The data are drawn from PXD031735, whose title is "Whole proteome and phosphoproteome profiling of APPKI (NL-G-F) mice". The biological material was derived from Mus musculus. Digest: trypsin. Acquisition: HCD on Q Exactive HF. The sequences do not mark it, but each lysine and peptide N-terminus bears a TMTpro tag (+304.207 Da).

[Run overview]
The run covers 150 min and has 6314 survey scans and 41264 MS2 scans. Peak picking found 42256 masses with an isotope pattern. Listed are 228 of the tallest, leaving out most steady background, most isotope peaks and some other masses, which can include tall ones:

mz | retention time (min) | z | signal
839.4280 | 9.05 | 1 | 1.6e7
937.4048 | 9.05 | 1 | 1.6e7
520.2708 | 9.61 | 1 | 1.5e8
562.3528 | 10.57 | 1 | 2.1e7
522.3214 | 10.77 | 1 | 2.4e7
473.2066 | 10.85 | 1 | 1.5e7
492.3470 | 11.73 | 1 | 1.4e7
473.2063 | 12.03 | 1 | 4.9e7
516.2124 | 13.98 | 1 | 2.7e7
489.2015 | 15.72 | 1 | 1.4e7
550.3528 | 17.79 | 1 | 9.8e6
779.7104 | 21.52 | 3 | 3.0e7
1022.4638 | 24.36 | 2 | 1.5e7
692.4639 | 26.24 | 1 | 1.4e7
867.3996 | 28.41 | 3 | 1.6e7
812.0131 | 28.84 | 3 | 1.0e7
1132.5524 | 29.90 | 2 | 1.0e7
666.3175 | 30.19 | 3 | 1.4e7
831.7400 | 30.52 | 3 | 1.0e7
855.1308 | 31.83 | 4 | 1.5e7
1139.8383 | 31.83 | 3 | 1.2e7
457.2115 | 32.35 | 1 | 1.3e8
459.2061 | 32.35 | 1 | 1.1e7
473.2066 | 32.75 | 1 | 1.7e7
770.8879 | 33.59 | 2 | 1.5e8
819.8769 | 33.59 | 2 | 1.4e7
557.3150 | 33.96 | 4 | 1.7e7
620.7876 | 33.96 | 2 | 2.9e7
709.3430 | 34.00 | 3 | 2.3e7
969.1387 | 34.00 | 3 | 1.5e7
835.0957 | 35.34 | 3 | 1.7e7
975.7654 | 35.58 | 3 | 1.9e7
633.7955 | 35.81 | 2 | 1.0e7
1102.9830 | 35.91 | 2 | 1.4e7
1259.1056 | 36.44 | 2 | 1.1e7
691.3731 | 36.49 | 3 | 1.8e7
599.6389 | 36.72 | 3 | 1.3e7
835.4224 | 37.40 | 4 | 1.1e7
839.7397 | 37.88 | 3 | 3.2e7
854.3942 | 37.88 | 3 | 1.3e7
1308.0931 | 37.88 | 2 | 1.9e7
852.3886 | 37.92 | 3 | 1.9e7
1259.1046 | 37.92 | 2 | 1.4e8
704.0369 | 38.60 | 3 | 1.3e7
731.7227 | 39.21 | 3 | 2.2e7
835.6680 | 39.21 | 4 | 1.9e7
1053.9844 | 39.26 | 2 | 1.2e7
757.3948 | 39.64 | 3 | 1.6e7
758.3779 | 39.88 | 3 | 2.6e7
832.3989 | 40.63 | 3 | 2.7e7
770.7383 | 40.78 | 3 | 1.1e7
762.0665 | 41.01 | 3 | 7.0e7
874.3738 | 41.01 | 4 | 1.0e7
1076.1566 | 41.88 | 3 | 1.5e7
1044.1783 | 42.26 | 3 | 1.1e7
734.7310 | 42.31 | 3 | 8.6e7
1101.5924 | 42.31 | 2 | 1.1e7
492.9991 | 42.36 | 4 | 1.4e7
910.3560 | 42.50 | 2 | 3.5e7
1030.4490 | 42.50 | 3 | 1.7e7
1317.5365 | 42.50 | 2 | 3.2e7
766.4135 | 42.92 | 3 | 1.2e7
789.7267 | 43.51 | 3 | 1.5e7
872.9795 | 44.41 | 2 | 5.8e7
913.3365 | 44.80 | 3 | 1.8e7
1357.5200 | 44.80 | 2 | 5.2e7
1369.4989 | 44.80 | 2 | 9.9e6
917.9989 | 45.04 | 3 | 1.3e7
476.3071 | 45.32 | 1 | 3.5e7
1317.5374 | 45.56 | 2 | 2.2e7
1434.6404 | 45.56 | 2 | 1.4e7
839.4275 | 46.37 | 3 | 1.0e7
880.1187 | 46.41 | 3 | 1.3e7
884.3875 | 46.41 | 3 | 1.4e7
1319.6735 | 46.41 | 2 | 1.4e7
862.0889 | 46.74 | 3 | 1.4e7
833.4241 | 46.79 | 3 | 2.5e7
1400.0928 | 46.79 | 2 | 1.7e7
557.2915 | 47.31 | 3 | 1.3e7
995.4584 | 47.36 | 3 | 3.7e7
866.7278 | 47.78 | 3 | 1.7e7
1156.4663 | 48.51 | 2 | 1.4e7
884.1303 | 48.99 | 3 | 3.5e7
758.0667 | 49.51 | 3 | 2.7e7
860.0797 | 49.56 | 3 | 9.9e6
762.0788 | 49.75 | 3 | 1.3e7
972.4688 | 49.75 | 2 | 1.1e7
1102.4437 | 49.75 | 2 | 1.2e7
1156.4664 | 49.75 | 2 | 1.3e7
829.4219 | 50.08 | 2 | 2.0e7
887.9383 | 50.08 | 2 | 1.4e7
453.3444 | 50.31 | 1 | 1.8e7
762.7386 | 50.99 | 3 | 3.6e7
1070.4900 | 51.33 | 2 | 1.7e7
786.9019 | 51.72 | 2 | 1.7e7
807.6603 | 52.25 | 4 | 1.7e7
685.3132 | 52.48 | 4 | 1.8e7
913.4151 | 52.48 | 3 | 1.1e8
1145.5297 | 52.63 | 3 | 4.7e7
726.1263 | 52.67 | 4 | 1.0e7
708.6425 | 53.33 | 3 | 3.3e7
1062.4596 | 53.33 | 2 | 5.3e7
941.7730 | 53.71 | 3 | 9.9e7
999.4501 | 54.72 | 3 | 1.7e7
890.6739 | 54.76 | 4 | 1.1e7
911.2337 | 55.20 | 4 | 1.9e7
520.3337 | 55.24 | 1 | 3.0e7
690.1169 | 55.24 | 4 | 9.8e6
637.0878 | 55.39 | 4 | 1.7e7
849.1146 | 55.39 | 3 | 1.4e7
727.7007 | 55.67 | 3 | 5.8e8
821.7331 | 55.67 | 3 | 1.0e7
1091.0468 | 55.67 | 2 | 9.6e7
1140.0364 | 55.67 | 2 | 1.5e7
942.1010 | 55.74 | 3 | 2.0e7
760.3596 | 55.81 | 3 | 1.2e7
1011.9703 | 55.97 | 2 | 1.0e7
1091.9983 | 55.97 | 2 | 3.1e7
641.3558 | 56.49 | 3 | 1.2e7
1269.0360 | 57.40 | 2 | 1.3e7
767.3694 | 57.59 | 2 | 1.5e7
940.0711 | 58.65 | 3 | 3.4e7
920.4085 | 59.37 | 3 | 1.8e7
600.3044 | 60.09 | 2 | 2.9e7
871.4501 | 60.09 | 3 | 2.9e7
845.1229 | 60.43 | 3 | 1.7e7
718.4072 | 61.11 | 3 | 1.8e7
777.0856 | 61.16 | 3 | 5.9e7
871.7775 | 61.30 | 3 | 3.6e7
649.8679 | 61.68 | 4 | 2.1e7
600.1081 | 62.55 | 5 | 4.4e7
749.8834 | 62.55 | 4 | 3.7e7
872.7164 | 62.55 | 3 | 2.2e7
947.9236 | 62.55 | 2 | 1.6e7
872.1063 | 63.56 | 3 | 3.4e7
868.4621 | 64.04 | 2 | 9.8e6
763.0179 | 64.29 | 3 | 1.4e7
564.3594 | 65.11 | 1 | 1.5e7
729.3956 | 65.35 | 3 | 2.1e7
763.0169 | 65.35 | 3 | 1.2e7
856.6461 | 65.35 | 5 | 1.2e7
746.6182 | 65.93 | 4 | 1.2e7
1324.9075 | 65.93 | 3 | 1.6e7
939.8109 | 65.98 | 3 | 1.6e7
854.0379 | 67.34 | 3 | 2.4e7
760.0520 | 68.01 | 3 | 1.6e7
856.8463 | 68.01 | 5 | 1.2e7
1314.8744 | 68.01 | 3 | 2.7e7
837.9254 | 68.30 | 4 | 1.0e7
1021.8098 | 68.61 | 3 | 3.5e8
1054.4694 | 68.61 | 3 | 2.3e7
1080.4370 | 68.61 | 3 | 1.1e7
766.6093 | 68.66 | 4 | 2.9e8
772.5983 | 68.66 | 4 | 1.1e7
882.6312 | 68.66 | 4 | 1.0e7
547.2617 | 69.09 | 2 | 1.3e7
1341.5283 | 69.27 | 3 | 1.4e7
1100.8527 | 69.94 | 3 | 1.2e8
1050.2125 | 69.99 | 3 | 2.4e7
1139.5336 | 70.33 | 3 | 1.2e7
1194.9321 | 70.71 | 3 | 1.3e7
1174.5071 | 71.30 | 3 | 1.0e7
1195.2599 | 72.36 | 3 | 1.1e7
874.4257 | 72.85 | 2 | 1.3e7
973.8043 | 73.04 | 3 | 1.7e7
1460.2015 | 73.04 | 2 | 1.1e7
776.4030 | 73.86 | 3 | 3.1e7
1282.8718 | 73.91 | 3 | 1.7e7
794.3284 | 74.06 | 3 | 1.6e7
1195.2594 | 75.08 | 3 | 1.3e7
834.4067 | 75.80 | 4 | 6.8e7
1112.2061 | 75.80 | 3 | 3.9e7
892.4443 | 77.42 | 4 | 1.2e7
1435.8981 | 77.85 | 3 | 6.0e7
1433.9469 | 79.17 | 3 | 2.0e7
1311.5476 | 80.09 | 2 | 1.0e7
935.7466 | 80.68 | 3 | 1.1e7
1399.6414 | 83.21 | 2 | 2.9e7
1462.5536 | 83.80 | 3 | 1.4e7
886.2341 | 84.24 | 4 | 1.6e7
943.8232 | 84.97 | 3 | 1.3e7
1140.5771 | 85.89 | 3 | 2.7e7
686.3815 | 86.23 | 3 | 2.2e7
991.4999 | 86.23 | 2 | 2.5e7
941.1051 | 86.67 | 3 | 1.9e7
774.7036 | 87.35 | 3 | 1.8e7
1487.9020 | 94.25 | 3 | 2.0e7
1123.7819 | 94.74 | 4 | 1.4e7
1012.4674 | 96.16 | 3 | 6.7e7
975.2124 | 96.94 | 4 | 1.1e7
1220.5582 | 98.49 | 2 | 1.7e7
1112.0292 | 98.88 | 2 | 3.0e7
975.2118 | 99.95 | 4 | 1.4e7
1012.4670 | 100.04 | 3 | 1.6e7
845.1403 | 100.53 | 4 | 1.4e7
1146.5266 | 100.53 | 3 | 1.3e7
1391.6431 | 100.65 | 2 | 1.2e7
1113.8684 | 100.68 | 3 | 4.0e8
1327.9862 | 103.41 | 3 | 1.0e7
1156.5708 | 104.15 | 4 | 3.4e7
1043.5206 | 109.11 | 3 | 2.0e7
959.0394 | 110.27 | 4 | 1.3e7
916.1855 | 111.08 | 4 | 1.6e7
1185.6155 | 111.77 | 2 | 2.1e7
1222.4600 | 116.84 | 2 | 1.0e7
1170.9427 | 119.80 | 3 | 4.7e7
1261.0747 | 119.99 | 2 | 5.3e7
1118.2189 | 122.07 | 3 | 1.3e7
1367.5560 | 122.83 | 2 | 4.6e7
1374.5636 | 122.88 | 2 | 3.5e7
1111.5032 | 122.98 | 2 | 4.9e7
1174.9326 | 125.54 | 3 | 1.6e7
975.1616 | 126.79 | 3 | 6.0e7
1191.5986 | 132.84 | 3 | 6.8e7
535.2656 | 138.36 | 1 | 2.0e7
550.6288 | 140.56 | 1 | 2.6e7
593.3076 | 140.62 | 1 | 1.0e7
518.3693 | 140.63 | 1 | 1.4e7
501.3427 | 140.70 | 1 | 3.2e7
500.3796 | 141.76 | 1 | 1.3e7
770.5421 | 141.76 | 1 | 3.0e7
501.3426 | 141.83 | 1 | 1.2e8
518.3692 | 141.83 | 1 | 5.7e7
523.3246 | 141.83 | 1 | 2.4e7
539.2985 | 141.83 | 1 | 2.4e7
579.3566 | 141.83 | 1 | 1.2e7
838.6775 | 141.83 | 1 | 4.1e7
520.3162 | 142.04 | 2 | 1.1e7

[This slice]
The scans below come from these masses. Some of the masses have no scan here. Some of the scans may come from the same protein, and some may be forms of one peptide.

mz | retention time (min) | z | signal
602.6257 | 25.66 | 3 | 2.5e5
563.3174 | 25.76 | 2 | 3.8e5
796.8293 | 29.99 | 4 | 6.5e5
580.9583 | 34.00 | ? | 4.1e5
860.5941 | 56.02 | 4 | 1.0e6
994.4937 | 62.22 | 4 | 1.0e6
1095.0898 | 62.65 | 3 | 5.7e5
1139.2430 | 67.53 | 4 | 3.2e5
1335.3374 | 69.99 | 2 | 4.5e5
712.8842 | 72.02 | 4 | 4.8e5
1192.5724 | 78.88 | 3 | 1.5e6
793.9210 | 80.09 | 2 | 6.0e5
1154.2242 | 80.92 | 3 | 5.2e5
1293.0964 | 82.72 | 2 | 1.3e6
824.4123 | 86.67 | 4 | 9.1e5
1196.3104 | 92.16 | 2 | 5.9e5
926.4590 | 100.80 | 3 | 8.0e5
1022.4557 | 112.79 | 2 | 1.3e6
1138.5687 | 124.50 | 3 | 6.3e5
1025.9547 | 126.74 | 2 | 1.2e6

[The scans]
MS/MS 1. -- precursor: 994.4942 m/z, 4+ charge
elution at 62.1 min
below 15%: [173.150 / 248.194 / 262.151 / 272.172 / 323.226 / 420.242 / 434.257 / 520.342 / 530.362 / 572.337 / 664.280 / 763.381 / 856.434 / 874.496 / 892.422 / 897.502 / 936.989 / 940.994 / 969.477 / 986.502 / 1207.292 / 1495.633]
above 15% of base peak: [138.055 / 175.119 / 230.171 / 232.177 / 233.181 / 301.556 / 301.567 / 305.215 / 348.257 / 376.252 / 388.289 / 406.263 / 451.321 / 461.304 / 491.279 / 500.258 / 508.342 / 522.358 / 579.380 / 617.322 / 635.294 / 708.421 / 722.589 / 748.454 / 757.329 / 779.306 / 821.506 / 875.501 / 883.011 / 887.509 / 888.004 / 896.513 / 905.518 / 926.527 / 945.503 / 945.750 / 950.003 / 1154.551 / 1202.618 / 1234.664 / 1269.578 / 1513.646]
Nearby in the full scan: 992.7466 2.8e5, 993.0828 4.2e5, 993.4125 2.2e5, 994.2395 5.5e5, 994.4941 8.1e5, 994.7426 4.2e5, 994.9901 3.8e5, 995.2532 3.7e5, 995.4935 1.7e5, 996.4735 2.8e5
Labelled peaks: y1+ (451.321); y2+ (508.342); y3+ (579.380); y4+ (708.421); y5+ (821.506); y9+ (1234.664); b1+ (376.252); b2+ (491.279); b4-H3PO4+ (617.322); b8-H3PO4+ (1154.551); b9-H3PO4+ (1269.578); b9-H3PO4++ (635.294); b11-H3PO4+ (1513.646); b11-H3PO4++ (757.329); a1+ (348.257); tag ion (305.215)
Leading candidate: ADGS(+79.97)HREDDEDS(+79.97)KPKPNSDLEAGK via the M+1 peak
P(correct): 90%
Alternative assignments: ADGS(+79.97)HREDDEDSKPKPNS(+79.97)DLEAGK via the M+1 peak (prob. 5%)

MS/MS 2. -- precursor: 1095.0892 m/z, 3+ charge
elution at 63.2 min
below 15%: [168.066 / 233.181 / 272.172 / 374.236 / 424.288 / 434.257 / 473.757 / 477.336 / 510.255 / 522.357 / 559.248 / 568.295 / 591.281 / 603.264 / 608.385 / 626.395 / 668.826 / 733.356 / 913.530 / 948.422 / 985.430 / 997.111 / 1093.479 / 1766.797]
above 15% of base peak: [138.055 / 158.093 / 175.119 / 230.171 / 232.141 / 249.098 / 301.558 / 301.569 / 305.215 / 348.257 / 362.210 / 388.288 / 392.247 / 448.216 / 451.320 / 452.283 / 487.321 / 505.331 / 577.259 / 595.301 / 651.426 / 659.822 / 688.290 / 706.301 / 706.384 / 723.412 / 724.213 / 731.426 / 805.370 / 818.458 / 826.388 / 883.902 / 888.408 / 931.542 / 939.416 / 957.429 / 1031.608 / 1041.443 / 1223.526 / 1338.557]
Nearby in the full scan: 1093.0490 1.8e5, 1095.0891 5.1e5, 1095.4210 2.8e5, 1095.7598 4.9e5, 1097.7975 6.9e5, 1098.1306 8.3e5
Labelled peaks: y1+ (175.119); y2+ (232.141); y4+ (448.216); y5+ (577.259); y6+ (706.301); y7+ (805.370); b1+ (452.283); b2+ (608.385); b3+ (723.412); b3++ (362.210); y1-NH3+ (158.093); y5-H2O+ (559.248); y6-H2O+ (688.290); y8-H3PO4+ (888.408); b3-NH3+ (706.384); b6-H3PO4++ (473.757); b8-H3PO4++ (595.301); b9-H3PO4++ (659.822); b10-H3PO4++ (733.356); b12-H3PO4++ (826.388); b13-H3PO4+ (1766.797); b13-H3PO4++ (883.902); b14-H3PO4++ (948.422); a1+ (424.288); tag ion (305.215)
Leading candidate: FRDPGS(+79.97)ENEFADDEHS(+79.97)T(+79.97)VEESEGR
P(correct): 98%

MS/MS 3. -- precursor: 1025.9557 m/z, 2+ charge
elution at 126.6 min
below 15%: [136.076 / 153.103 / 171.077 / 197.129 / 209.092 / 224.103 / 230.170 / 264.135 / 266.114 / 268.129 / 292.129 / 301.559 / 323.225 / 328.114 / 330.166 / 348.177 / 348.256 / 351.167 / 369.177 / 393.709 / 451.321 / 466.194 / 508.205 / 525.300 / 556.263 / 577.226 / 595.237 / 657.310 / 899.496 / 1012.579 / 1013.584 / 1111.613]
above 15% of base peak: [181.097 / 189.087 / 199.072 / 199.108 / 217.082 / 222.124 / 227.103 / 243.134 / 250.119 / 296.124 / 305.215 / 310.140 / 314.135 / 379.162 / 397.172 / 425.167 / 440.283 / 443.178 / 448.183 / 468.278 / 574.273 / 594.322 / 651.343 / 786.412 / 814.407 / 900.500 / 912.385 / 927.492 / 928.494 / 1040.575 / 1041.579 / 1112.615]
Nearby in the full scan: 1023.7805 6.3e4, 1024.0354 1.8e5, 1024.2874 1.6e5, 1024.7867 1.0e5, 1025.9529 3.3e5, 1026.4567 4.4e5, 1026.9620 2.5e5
Labelled peaks: y3+ (348.177); y5+ (574.273); b1+ (468.278); b2+ (525.300); b5+ (912.385); y2-H2O+ (243.134); y3-H2O+ (330.166); y5-H2O+ (556.263); y6-H3PO4+ (657.310); b3-H3PO4+ (594.322); b4-H3PO4+ (651.343); b5-H3PO4+ (814.407); b6-H3PO4+ (927.492); b7-H3PO4+ (1040.575); b8-H3PO4+ (1111.613); a1+ (440.283); int PES-H2O (296.124); int PES (314.135); int PESE (443.178); Y immonium (136.076); tag ion (305.215); b6-H3PO4+ M+1 (928.494); b8-H3PO4+ M+1 (1112.615)
Leading candidate: YGS(+79.97)GYLLAST(+79.97)PESEL
P(correct): 90%
Alternative assignments: YGS(+79.97)GYLLAS(+79.97)TPESEL (prob. 5%)

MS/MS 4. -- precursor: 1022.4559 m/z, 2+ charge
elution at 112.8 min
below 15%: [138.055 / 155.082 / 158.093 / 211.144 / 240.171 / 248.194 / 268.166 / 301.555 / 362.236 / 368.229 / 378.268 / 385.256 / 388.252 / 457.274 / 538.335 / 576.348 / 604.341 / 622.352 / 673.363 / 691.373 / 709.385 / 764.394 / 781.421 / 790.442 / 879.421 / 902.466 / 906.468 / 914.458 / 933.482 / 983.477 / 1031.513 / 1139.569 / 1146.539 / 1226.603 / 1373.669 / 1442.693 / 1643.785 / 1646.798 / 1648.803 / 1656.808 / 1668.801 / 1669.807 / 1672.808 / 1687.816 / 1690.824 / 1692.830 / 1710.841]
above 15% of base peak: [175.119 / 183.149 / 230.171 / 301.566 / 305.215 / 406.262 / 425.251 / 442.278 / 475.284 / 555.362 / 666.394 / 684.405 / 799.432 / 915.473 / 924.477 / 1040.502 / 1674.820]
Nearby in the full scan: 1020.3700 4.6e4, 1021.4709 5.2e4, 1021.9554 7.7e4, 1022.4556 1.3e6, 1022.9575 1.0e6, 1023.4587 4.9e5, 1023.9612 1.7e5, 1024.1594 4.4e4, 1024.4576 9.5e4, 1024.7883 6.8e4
Labelled peaks: y1+ (175.119); y3+ (385.256); y4+ (442.278); y5+ (555.362); y6+ (684.405); y7+ (799.432); y8+ (914.458); b1+ (406.262); y1-NH3+ (158.093); y3-NH3+ (368.229); y4-NH3+ (425.251); y5-NH3+ (538.335); y6-H2O+ (666.394); y7-H2O+ (781.421); y9-H3PO4+ (983.477); y10-H3PO4+ (1040.502); y11-H3PO4+ (1139.569); y12-H3PO4+ (1226.603); y13-H3PO4+ (1373.669); b2-H3PO4+ (475.284); b3-H3PO4+ (622.352); b4-H3PO4+ (709.385); a1+ (378.268); int GP (155.082); int PI-CO (183.149); int PI (211.144); int LGP (268.166); tag ion (305.215)
Leading candidate: TS(+79.97)FSVGS(+79.97)DDELGPIR
P(correct): 95%

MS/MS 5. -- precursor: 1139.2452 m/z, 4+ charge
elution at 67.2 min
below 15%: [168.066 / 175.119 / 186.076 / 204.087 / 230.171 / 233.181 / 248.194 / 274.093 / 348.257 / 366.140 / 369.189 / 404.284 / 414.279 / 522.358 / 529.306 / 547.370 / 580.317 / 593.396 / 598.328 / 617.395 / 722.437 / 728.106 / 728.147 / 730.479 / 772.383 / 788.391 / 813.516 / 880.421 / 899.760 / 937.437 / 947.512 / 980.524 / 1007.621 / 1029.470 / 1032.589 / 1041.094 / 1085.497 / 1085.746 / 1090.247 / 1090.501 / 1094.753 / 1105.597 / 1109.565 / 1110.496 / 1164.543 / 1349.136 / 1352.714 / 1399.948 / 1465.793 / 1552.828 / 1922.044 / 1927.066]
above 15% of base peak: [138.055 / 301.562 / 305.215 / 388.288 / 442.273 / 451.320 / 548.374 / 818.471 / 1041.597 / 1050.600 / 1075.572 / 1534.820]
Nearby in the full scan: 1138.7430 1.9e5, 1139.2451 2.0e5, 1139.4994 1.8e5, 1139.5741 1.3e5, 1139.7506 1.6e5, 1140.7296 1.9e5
Labelled peaks: y1+ (451.320); y2+ (522.358); y3+ (593.396); y4+ (722.437); y6+ (980.524); y7+ (1109.565); y10++ (772.383); y12++ (880.421); y18++ (1164.543); b1+ (442.273); b2+ (529.306); b3-H3PO4+ (598.328); a1+ (414.279); tag ion (305.215)
Leading candidate: HSS(+79.97)PHQS(+79.97)EDEEEPRDGPLGEDSERYDEEEEAAK via the M+2 peak
P(correct): 85%

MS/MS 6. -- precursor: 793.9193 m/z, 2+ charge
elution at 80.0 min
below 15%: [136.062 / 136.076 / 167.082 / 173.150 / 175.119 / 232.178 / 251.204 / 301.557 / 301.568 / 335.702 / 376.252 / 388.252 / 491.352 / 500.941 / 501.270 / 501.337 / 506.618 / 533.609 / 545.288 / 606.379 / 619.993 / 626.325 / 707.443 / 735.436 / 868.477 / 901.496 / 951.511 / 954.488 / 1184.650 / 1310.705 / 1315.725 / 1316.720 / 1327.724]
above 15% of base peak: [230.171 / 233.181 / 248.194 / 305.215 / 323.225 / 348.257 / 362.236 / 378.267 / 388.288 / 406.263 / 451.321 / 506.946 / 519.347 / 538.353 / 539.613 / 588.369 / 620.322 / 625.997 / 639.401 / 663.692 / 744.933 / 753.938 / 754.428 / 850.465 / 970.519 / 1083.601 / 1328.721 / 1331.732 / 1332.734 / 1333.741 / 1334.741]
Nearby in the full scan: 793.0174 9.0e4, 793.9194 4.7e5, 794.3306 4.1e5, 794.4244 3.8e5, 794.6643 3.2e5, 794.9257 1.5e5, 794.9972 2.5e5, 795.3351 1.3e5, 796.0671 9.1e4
Labelled peaks: y1+ (451.321); y2+ (538.353); y3+ (639.401); y4+ (754.428); y5+ (901.496); b1+ (406.263); b2+ (519.347); y6-H3PO4+ (970.519); y7-H3PO4+ (1083.601); b2-H2O+ (501.337); b3-H3PO4+ (588.369); b4-H3PO4+ (735.436); b5-H3PO4+ (850.465); b6-H3PO4+ (951.511); a1+ (378.267); a2+ (491.352); precursor-H3PO4++ (744.933); tag ion (305.215)
Leading candidate: TLS(+79.97)FDTSK
P(correct): 99%

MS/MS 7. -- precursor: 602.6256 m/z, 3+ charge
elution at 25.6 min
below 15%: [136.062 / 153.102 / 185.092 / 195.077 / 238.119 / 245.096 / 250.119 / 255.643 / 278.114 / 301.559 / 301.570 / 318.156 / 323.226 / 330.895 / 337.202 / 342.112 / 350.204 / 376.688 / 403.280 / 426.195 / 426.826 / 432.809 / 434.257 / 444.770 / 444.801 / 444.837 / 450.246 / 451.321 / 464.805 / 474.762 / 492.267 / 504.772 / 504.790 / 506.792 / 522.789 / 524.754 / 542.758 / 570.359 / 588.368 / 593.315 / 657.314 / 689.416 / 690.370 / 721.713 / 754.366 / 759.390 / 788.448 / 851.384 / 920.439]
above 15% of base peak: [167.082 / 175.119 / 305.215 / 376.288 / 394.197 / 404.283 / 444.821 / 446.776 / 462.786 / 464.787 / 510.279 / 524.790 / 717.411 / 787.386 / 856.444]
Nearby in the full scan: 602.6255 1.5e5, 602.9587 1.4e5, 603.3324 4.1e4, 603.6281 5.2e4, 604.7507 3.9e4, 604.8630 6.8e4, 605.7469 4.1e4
Labelled peaks: y1+ (175.119); y4+ (510.279); y4++ (255.643); y5+ (657.314); y6+ (754.366); b1+ (404.283); b3+ (588.368); b4+ (717.411); b5+ (788.448); y4-H2O+ (492.267); y5-CH4SO+ (593.315); y6-CH4SO+ (690.370); y8-H3PO4+ (920.439); b3-H2O+ (570.359); a1+ (376.288); a4+ (689.416); tag ion (305.215)
Leading candidate: VPSEAPS(+79.97)PM(+15.99)PTHR
P(correct): 99%

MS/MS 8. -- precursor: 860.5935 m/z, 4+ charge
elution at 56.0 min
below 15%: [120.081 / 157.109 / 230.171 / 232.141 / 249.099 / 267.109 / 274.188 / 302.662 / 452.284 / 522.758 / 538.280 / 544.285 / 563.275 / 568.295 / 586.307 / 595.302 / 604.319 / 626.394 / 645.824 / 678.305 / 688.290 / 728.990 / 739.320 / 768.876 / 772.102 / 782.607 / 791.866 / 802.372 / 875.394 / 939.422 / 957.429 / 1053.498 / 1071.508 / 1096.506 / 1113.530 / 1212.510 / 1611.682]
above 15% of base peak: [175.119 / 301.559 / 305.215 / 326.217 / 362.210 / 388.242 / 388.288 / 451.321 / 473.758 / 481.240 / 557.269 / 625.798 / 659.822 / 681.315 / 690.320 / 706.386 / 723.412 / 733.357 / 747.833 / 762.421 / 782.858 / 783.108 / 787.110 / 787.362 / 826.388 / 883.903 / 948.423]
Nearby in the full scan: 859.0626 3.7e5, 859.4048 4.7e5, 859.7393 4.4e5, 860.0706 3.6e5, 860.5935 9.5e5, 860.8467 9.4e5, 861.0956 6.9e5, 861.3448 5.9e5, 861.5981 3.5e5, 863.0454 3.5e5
Against scan 2, this peptide measures about 156.10 Da heavier. The peaks in common include that scan's b1+, b3+, b3++ and y1+. Shifted by that mass: that scan's y2+ to 388.242 (y3+ here), y4+ to 604.319 (y5+ here), y5+ to 733.357 (y6+ here).
Labelled peaks: y1+ (175.119); y3+ (388.242); y5+ (604.319); y5++ (302.662); y6+ (733.357); y8++ (481.240); b1+ (452.284); b3+ (723.412); b3++ (362.210); y1-H2O+ (157.109); y5-H2O+ (586.307); y9-H3PO4++ (522.758); b3-NH3+ (706.386); b6-H3PO4++ (473.758); b7-H3PO4++ (538.280); b8-H3PO4++ (595.302); b9-H3PO4++ (659.822); b11-H3PO4++ (768.876); b12-H3PO4++ (826.388); b13-H3PO4++ (883.903); b14-H3PO4++ (948.423); int EH-H2O (249.099); int EH (267.109); F immonium (120.081); tag ion (305.215)
Leading candidate: FRDPGS(+79.97)ENEFADDEHS(+79.97)T(+79.97)VEESEGRR
P(correct): 95%

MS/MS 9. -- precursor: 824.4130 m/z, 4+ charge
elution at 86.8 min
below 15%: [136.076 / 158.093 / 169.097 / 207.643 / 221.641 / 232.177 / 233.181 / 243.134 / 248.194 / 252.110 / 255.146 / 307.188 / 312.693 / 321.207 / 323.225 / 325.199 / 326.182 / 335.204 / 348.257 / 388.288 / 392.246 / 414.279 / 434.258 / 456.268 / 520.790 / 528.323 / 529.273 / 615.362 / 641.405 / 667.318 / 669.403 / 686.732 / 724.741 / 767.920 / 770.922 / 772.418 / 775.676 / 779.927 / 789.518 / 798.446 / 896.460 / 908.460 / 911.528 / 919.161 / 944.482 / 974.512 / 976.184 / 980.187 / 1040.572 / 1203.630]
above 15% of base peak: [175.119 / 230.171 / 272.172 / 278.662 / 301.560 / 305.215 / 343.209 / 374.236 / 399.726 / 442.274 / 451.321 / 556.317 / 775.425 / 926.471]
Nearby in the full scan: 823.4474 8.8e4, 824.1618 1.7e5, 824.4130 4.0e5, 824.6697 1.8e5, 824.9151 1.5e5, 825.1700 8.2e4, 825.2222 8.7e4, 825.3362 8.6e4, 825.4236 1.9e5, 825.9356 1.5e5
Labelled peaks: y1+ (175.119); y2+ (272.172); y3+ (343.209); y5+ (529.273); b1+ (442.274); b1++ (221.641); b2+ (556.317); b2++ (278.662); b3+ (669.403); b3++ (335.204); b4+ (798.446); b4++ (399.726); b5+ (911.528); b5++ (456.268); b6+ (1040.572); b6++ (520.790); b7+ (1203.630); y1-NH3+ (158.093); y2-NH3+ (255.146); y3-H2O+ (325.199); y3-NH3+ (326.182); y10-H3PO4+ (926.471); a1+ (414.279); a2+ (528.323); a3+ (641.405); int AP (169.097); int IE (243.134); Y immonium (136.076); tag ion (305.215)
Leading candidate: HNIEIEYVPRKS(+79.97)DAGISS(+79.97)ADAPR via the M+1 peak
P(correct): 50%
Alternative assignments: HNIEIEYVPRKS(+79.97)DAGIS(+79.97)SADAPR via the M+1 peak (prob. 40%)

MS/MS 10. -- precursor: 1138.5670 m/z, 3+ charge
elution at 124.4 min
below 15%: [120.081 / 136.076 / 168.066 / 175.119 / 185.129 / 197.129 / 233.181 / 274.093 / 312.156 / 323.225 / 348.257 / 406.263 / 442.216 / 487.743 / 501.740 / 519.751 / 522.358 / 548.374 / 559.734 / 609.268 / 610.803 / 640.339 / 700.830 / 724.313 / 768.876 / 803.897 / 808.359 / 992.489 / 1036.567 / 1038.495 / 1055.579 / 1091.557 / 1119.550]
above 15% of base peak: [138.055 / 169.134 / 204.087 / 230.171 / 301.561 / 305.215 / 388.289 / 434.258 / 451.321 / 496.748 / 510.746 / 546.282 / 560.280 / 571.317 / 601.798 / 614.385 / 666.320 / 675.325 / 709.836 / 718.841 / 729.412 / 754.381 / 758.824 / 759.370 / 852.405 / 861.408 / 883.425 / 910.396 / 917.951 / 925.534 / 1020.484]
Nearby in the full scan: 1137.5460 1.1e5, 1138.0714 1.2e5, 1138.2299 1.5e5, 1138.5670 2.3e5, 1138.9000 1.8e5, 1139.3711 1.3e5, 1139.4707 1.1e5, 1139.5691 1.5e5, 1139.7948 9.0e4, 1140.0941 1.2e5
Labelled peaks: y1+ (451.321); y2+ (614.385); y3+ (729.412); y5+ (925.534); b1+ (434.258); b2+ (571.317); b6++ (559.734); b7++ (609.268); b9++ (724.313); b13++ (910.396); y6-H2O+ (1036.567); b3-H3PO4+ (640.339); b4-H3PO4+ (754.381); b5-H3PO4+ (883.425); b5-H3PO4++ (442.216); b6-H3PO4+ (1020.484); b6-H3PO4++ (510.746); b7-H3PO4+ (1119.550); b7-H3PO4++ (560.280); b8-H3PO4++ (610.803); b9-H3PO4++ (675.325); b10-H3PO4++ (718.841); b10-H2O++ (758.824); b11-H2O++ (808.359); b12-H3PO4++ (803.897); b13-H3PO4++ (861.408); b14-H3PO4++ (917.951); a1+ (406.263); int PV-CO (169.134); int LA (185.129); int PV (197.129); int PVD (312.156); Y immonium (136.076); tag ion (305.215)
Leading candidate: EHS(+79.97)NEHVTESVADLLALEEPVDYK via the M+1 peak
P(correct): 99%

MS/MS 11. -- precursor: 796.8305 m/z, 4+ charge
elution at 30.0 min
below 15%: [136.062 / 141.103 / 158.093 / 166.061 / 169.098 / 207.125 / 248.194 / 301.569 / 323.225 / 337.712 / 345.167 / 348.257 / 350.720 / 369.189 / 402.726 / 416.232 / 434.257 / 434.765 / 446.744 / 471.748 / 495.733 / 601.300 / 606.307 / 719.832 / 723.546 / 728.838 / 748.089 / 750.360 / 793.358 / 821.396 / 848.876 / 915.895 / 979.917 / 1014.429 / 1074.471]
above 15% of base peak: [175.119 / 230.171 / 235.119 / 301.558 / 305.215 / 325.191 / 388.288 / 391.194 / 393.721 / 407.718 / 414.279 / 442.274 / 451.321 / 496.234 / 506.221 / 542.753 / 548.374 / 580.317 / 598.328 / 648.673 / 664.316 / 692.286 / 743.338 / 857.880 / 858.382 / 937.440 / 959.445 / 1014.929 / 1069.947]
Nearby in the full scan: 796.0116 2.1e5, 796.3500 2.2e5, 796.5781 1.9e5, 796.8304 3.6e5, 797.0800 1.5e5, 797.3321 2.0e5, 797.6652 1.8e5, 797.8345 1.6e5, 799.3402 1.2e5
Labelled peaks: y1+ (175.119); y3+ (391.194); y4+ (506.221); y6+ (692.286); y9+ (959.445); y10+ (1074.471); y12++ (664.316); y13++ (728.838); y15++ (857.880); y17++ (979.917); b1+ (442.274); b4+ (793.358); y1-NH3+ (158.093); y13-H2O++ (719.832); y15-H2O++ (848.876); y18-H3PO4++ (1014.429); b3-H3PO4+ (598.328); a1+ (414.279); int PH-CO (207.125); int PH (235.119); int PRD (369.189); tag ion (305.215); y15++ M+1 (858.382); y18-H3PO4++ M+1 (1014.929)
Leading candidate: HSS(+79.97)PHQS(+79.97)EDEEEPRDGPLGEDSER via the M+1 peak
P(correct): 75%
Alternative assignments: HS(+79.97)SPHQS(+79.97)EDEEEPRDGPLGEDSER via the M+1 peak (prob. 20%)

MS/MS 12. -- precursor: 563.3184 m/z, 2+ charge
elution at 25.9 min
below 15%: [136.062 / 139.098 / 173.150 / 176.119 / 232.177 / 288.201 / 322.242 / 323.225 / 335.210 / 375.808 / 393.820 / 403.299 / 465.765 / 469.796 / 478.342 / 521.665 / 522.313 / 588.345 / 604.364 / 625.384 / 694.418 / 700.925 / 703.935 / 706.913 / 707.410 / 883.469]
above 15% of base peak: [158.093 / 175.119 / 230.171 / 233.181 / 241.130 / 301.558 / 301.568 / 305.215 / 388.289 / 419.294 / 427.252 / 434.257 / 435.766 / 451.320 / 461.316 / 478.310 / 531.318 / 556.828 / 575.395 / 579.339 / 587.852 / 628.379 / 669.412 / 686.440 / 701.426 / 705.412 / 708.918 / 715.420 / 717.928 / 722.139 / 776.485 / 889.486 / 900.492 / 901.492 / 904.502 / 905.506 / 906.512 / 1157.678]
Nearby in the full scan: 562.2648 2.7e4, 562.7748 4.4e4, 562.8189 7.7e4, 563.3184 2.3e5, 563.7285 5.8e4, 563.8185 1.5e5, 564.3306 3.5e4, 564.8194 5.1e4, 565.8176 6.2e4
Labelled peaks: y1+ (175.119); b1+ (434.257); b3+ (604.364); b4+ (705.412); y1-NH3+ (158.093); y6-CH4SO+ (628.379); precursor-CH4SO++ (531.318); tag ion (305.215)
Leading candidate: ELGTVM(+15.99)R
P(correct): 90%

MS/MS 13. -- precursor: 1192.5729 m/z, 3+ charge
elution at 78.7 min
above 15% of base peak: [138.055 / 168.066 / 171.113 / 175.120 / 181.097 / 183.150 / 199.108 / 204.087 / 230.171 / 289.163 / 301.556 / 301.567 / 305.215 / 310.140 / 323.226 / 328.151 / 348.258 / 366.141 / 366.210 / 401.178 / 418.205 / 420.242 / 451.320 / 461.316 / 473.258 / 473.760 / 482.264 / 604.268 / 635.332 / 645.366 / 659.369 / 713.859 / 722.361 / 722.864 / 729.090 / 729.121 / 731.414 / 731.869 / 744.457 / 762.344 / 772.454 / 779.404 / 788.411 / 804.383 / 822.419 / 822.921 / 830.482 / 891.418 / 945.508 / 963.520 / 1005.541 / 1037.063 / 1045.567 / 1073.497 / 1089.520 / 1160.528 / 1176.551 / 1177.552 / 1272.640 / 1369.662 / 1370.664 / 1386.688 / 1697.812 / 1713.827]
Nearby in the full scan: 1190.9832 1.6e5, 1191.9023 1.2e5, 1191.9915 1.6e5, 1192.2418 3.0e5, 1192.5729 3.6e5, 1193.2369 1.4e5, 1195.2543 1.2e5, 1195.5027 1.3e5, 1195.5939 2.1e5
Labelled peaks: y2+ (289.163); y3+ (418.205); y5+ (604.268); y7+ (804.383); y8+ (891.418); y10+ (1089.520); y11+ (1176.551); y13+ (1386.688); y16+ (1713.827); b1+ (461.316); y3-NH3+ (401.178); y13-NH3+ (1369.662); b3-NH3+ (645.366); b4-H3PO4+ (731.414); b4-H3PO4++ (366.210); b5-H3PO4+ (830.482); b6-H3PO4+ (945.508); b6-H3PO4++ (473.258); int PTE-H2O (310.140); int PTE (328.151); tag ion (305.215); b6-H3PO4++ M+1 (473.760); y11+ M+1 (1177.552); y13-NH3+ M+1 (1370.664)
Leading candidate: RSNS(+79.97)VDTGPSSSLSTPTEPLSPTSSLGEERN via the M+2 peak
P(correct): 60%
Alternative assignments: RS(+79.97)NSVDTGPSSSLSTPTEPLSPTSSLGEERN via the M+2 peak (prob. 10%); RSNSVDTGPSSSLST(+79.97)PTEPLSPTSSLGEERN via the M+2 peak (prob. 10%)

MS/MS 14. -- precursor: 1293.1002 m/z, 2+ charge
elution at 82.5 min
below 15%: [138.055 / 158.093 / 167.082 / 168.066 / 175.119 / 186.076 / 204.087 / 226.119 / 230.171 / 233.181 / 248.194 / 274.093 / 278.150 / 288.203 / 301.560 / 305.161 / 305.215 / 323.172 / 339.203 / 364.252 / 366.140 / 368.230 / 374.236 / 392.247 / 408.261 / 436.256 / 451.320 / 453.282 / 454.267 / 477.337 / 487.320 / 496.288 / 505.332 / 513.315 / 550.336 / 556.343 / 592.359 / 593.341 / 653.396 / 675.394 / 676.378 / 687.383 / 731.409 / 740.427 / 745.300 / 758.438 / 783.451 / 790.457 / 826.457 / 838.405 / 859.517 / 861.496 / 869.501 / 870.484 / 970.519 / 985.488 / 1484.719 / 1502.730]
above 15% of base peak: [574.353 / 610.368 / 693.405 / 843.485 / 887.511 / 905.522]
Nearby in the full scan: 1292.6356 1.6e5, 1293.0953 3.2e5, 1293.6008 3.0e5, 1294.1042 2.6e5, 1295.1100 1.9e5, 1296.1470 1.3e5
Labelled peaks: y1+ (175.119); y2+ (288.203); y4+ (513.315); y5+ (610.368); y8+ (985.488); b1+ (392.247); b2+ (505.332); y1-NH3+ (158.093); y4-NH3+ (496.288); y5-NH3+ (593.341); y6-H3PO4+ (693.405); y7-H3PO4+ (790.457); y8-H3PO4+ (887.511); b2-H2O+ (487.320); b3-H3PO4+ (574.353); b5-H3PO4+ (758.438); b5-H2O+ (838.405); b7-H3PO4+ (970.519); b13-H3PO4+ (1502.730); a1+ (364.252); a2+ (477.337); int PQ (226.119); int PPQ (323.172); int PQL (339.203); int PPQL (436.256); tag ion (305.215)
Leading candidate: SLS(+79.97)PSPDSSTAADPPT(+79.97)PPQLR
P(correct): 80%
Alternative assignments: SLSPS(+79.97)PDSSTAADPPT(+79.97)PPQLR (prob. 15%)

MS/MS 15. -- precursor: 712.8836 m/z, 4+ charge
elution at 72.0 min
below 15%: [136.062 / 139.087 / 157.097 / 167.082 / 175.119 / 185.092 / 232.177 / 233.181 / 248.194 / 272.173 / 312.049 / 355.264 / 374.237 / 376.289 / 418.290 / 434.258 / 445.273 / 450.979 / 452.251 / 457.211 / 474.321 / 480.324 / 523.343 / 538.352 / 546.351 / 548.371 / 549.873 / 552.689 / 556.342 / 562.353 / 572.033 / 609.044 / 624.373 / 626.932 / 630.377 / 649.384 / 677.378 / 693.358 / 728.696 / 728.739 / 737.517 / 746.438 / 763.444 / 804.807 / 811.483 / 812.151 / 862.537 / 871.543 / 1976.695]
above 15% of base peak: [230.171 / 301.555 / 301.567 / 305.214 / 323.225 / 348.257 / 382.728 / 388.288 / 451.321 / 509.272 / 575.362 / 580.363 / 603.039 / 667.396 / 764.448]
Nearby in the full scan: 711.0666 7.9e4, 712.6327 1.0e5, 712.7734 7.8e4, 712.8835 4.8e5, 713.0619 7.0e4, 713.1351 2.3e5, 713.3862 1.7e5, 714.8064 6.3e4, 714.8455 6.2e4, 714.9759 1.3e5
Labelled peaks: y1+ (451.321); y2+ (580.363); y3+ (667.396); y4+ (764.448); y4++ (382.728); b1+ (737.517); y2-H2O+ (562.353); y3-H2O+ (649.384); y4-H2O+ (746.438); b3-H3PO4++ (626.932); tag ion (305.214)
Leading candidate: KKT(+79.97)VS(+79.97)FSSM(+15.99)PSEK
P(correct): 40%
Alternative assignments: KKT(+79.97)VSFS(+79.97)SM(+15.99)PSEK (prob. 25%); KKT(+79.97)VSFSS(+79.97)M(+15.99)PSEK (prob. 20%)

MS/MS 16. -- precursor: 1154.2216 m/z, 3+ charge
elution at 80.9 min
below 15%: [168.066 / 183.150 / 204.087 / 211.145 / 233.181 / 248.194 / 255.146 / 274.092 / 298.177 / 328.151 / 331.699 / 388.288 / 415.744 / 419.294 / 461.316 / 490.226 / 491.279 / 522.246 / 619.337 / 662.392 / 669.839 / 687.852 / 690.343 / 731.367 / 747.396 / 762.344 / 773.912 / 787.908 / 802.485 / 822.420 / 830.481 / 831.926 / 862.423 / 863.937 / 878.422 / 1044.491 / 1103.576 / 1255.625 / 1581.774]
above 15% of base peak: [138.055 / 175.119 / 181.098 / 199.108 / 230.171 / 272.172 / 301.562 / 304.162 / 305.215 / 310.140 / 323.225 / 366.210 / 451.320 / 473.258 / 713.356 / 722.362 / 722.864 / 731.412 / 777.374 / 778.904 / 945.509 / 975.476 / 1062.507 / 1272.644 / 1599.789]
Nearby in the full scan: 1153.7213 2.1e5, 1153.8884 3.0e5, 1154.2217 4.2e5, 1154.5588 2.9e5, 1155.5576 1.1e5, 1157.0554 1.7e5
Labelled peaks: y1+ (175.119); y2+ (304.162); y4+ (490.226); y6+ (690.343); y7+ (777.374); y8+ (878.422); y9+ (975.476); y10+ (1062.507); y12+ (1272.644); y15+ (1599.789); b1+ (461.316); b3+ (662.392); b3++ (331.699); b6++ (522.246); y10-H2O+ (1044.491); y12-NH3+ (1255.625); y15-H2O+ (1581.774); b4-H3PO4+ (731.412); b4-H3PO4++ (366.210); b5-H3PO4+ (830.481); b5-H3PO4++ (415.744); b6-H3PO4+ (945.509); b6-H3PO4++ (473.258); b8-H3PO4+ (1103.576); b11-H3PO4++ (687.852); b12-H3PO4++ (731.367); b13-H3PO4++ (787.908); int TP-H2O (181.098); int PL-CO (183.150); int TP (199.108); int PL (211.145); int PLS (298.177); int PTE-H2O (310.140); int PTE (328.151); tag ion (305.215)
Leading candidate: RSNS(+79.97)VDTGPSSSLSTPTEPLSPTSSLGEER via the M+1 peak
P(correct): 98%

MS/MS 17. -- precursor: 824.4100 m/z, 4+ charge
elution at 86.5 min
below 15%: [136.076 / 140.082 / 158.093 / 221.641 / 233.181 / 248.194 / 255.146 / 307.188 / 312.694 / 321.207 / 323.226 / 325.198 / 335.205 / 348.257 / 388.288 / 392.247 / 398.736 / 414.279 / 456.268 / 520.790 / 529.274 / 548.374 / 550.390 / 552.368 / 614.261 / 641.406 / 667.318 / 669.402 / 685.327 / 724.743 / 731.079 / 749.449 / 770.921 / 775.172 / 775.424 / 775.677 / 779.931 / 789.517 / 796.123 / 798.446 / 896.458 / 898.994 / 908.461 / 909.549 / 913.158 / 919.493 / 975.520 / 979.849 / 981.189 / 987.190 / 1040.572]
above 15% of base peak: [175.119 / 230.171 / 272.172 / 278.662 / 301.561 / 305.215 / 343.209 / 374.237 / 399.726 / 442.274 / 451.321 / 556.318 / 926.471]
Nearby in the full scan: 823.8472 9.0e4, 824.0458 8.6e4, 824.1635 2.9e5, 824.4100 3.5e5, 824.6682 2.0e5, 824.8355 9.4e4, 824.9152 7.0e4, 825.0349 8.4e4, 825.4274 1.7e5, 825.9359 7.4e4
Labelled peaks: y1+ (175.119); y2+ (272.172); y3+ (343.209); y5+ (529.274); b1+ (442.274); b1++ (221.641); b2+ (556.318); b2++ (278.662); b3+ (669.402); b3++ (335.205); b4+ (798.446); b4++ (399.726); b5++ (456.268); b6+ (1040.572); b6++ (520.790); y1-NH3+ (158.093); y2-NH3+ (255.146); y3-H2O+ (325.198); y7-H3PO4+ (685.327); y10-H3PO4+ (926.471); a1+ (414.279); a3+ (641.406); Y immonium (136.076); tag ion (305.215)
Leading candidate: HNIEIEYVPRKS(+79.97)DAGISS(+79.97)ADAPR via the M+1 peak
P(correct): 30%
Alternative assignments: HNIEIEY(+79.97)VPRKSDAGISS(+79.97)ADAPR via the M+1 peak (prob. 25%); HNIEIEYVPRKS(+79.97)DAGIS(+79.97)SADAPR via the M+1 peak (prob. 20%); HNIEIEY(+79.97)VPRKSDAGIS(+79.97)SADAPR via the M+1 peak (prob. 20%)

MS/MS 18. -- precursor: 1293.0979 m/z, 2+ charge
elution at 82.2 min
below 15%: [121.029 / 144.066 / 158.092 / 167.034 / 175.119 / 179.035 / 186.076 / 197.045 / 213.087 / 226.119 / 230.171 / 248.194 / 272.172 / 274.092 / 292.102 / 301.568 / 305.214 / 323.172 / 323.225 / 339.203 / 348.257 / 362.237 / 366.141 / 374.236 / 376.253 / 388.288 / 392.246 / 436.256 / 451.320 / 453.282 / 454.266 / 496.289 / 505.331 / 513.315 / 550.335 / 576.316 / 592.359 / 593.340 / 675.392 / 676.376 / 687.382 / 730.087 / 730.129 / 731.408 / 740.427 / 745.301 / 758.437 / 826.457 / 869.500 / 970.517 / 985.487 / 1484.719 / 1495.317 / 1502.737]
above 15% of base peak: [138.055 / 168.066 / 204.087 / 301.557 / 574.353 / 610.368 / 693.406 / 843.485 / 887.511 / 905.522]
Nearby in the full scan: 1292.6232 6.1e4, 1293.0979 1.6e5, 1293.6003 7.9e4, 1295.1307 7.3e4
Labelled peaks: y1+ (175.119); y4+ (513.315); y5+ (610.368); y8+ (985.487); b1+ (392.246); b2+ (505.331); y1-NH3+ (158.092); y4-NH3+ (496.289); y5-NH3+ (593.340); y6-H3PO4+ (693.406); y8-H3PO4+ (887.511); b3-H3PO4+ (574.353); b5-H3PO4+ (758.437); b7-H3PO4+ (970.517); b13-H3PO4+ (1502.737); int PD (213.087); int PQ (226.119); int PPQ (323.172); int PQL (339.203); int PPQL (436.256); tag ion (305.214)
Leading candidate: SLS(+79.97)PSPDSSTAADPPT(+79.97)PPQLR
P(correct): 60%
Alternative assignments: SLSPS(+79.97)PDSSTAADPPT(+79.97)PPQLR (prob. 35%)

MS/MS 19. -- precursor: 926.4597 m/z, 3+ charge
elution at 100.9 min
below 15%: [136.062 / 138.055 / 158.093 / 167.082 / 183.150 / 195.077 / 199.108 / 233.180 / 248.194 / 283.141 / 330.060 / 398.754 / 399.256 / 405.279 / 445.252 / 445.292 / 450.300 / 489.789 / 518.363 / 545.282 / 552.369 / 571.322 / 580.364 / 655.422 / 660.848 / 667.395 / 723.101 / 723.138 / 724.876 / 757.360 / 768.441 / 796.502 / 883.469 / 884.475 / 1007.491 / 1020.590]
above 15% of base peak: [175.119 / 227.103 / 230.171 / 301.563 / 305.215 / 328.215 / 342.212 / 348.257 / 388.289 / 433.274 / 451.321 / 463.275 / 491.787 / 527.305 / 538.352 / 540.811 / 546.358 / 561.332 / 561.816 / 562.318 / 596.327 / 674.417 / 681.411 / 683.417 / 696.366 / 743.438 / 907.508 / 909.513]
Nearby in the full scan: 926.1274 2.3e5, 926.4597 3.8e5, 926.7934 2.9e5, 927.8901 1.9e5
Labelled peaks: y1+ (451.321); y2+ (580.364); y3+ (681.411); y5+ (907.508); y6+ (1020.590); b1+ (433.274); b2+ (561.332); b3+ (674.417); y5-H2O++ (445.252); b4-H3PO4+ (743.438); b6-H3PO4+ (1007.491); a1+ (405.279); int PGQ (283.141); tag ion (305.215)
Leading candidate: QQLS(+79.97)PS(+79.97)PGQEAGILPETEK
P(correct): 99%

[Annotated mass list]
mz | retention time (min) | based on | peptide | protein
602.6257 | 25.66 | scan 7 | VPSEAPS(+79.97)PM(+15.99)PTHR | Slc6a17
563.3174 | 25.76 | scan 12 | ELGTVM(+15.99)R | Calm1 (or a close relative)
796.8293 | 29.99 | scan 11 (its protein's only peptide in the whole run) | HSS(+79.97)PHQS(+79.97)EDEEEPRDGPLGEDSER via the M+1 peak (site uncertain) | Gys1 (rests on one peptide)
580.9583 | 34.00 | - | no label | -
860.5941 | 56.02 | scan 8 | FRDPGS(+79.97)ENEFADDEHS(+79.97)T(+79.97)VEESEGRR | Scn8a
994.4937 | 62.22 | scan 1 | ADGS(+79.97)HREDDEDS(+79.97)KPKPNSDLEAGK via the M+1 peak (site uncertain) | Scn8a
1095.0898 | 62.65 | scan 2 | FRDPGS(+79.97)ENEFADDEHS(+79.97)T(+79.97)VEESEGR | Scn8a
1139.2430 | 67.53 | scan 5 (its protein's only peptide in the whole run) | HSS(+79.97)PHQS(+79.97)EDEEEPRDGPLGEDSERYDEEEEAAK via the M+2 peak | Gys1 (rests on one peptide)
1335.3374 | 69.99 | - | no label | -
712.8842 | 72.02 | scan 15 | KKT(+79.97)VS(+79.97)FSSM(+15.99)PSEK (site uncertain) | Plcl1
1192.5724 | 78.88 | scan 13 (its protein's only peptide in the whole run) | RSNS(+79.97)VDTGPSSSLSTPTEPLSPTSSLGEERN via the M+2 peak (uncertain) | Gys1, if the peptide is right (rests on one peptide)
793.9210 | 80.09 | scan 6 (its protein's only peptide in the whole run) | TLS(+79.97)FDTSK | Rab11fip2 (rests on one peptide)
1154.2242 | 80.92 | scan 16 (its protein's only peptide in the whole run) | RSNS(+79.97)VDTGPSSSLSTPTEPLSPTSSLGEER via the M+1 peak | Gys1 (rests on one peptide)
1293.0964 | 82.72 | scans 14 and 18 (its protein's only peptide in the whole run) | SLS(+79.97)PSPDSSTAADPPT(+79.97)PPQLR (site uncertain) | Plekha5 (rests on one peptide)
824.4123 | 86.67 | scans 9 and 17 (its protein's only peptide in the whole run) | HNIEIEYVPRKS(+79.97)DAGISS(+79.97)ADAPR via the M+1 peak (site uncertain) | Lingo1 (rests on one peptide)
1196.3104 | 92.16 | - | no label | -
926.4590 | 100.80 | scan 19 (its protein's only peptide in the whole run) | QQLS(+79.97)PS(+79.97)PGQEAGILPETEK | Cpeb4 (rests on one peptide)
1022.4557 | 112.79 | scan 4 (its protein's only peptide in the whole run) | TS(+79.97)FSVGS(+79.97)DDELGPIR | Arhgap35 (rests on one peptide)
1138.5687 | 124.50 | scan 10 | EHS(+79.97)NEHVTESVADLLALEEPVDYK via the M+1 peak | Slc6a17
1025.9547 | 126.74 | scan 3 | YGS(+79.97)GYLLAST(+79.97)PESEL (site uncertain) | Slc6a17

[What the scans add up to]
- Scans 1, 2 and 8: 3 peptides of Sodium channel protein type 8 subunit alpha (Scn8a, Q9WTU3). These scans cover residues 40-63 and 574-598 of its 1978 residues.
- Scans 3, 7 and 10: 3 peptides of Sodium-dependent neutral amino acid transporter SLC6A17 (Slc6a17, Q8BJI1). These scans cover residues 11-34, 680-692 and 713-727 of its 727 residues.
- Scans 5, 11 and 16: 3 peptides of Glycogen [starch] synthase, muscle (Gys1, Q9Z1E4). These scans cover residues 651-683 and 708-737 of its 738 residues. Scan 13 may belong here too.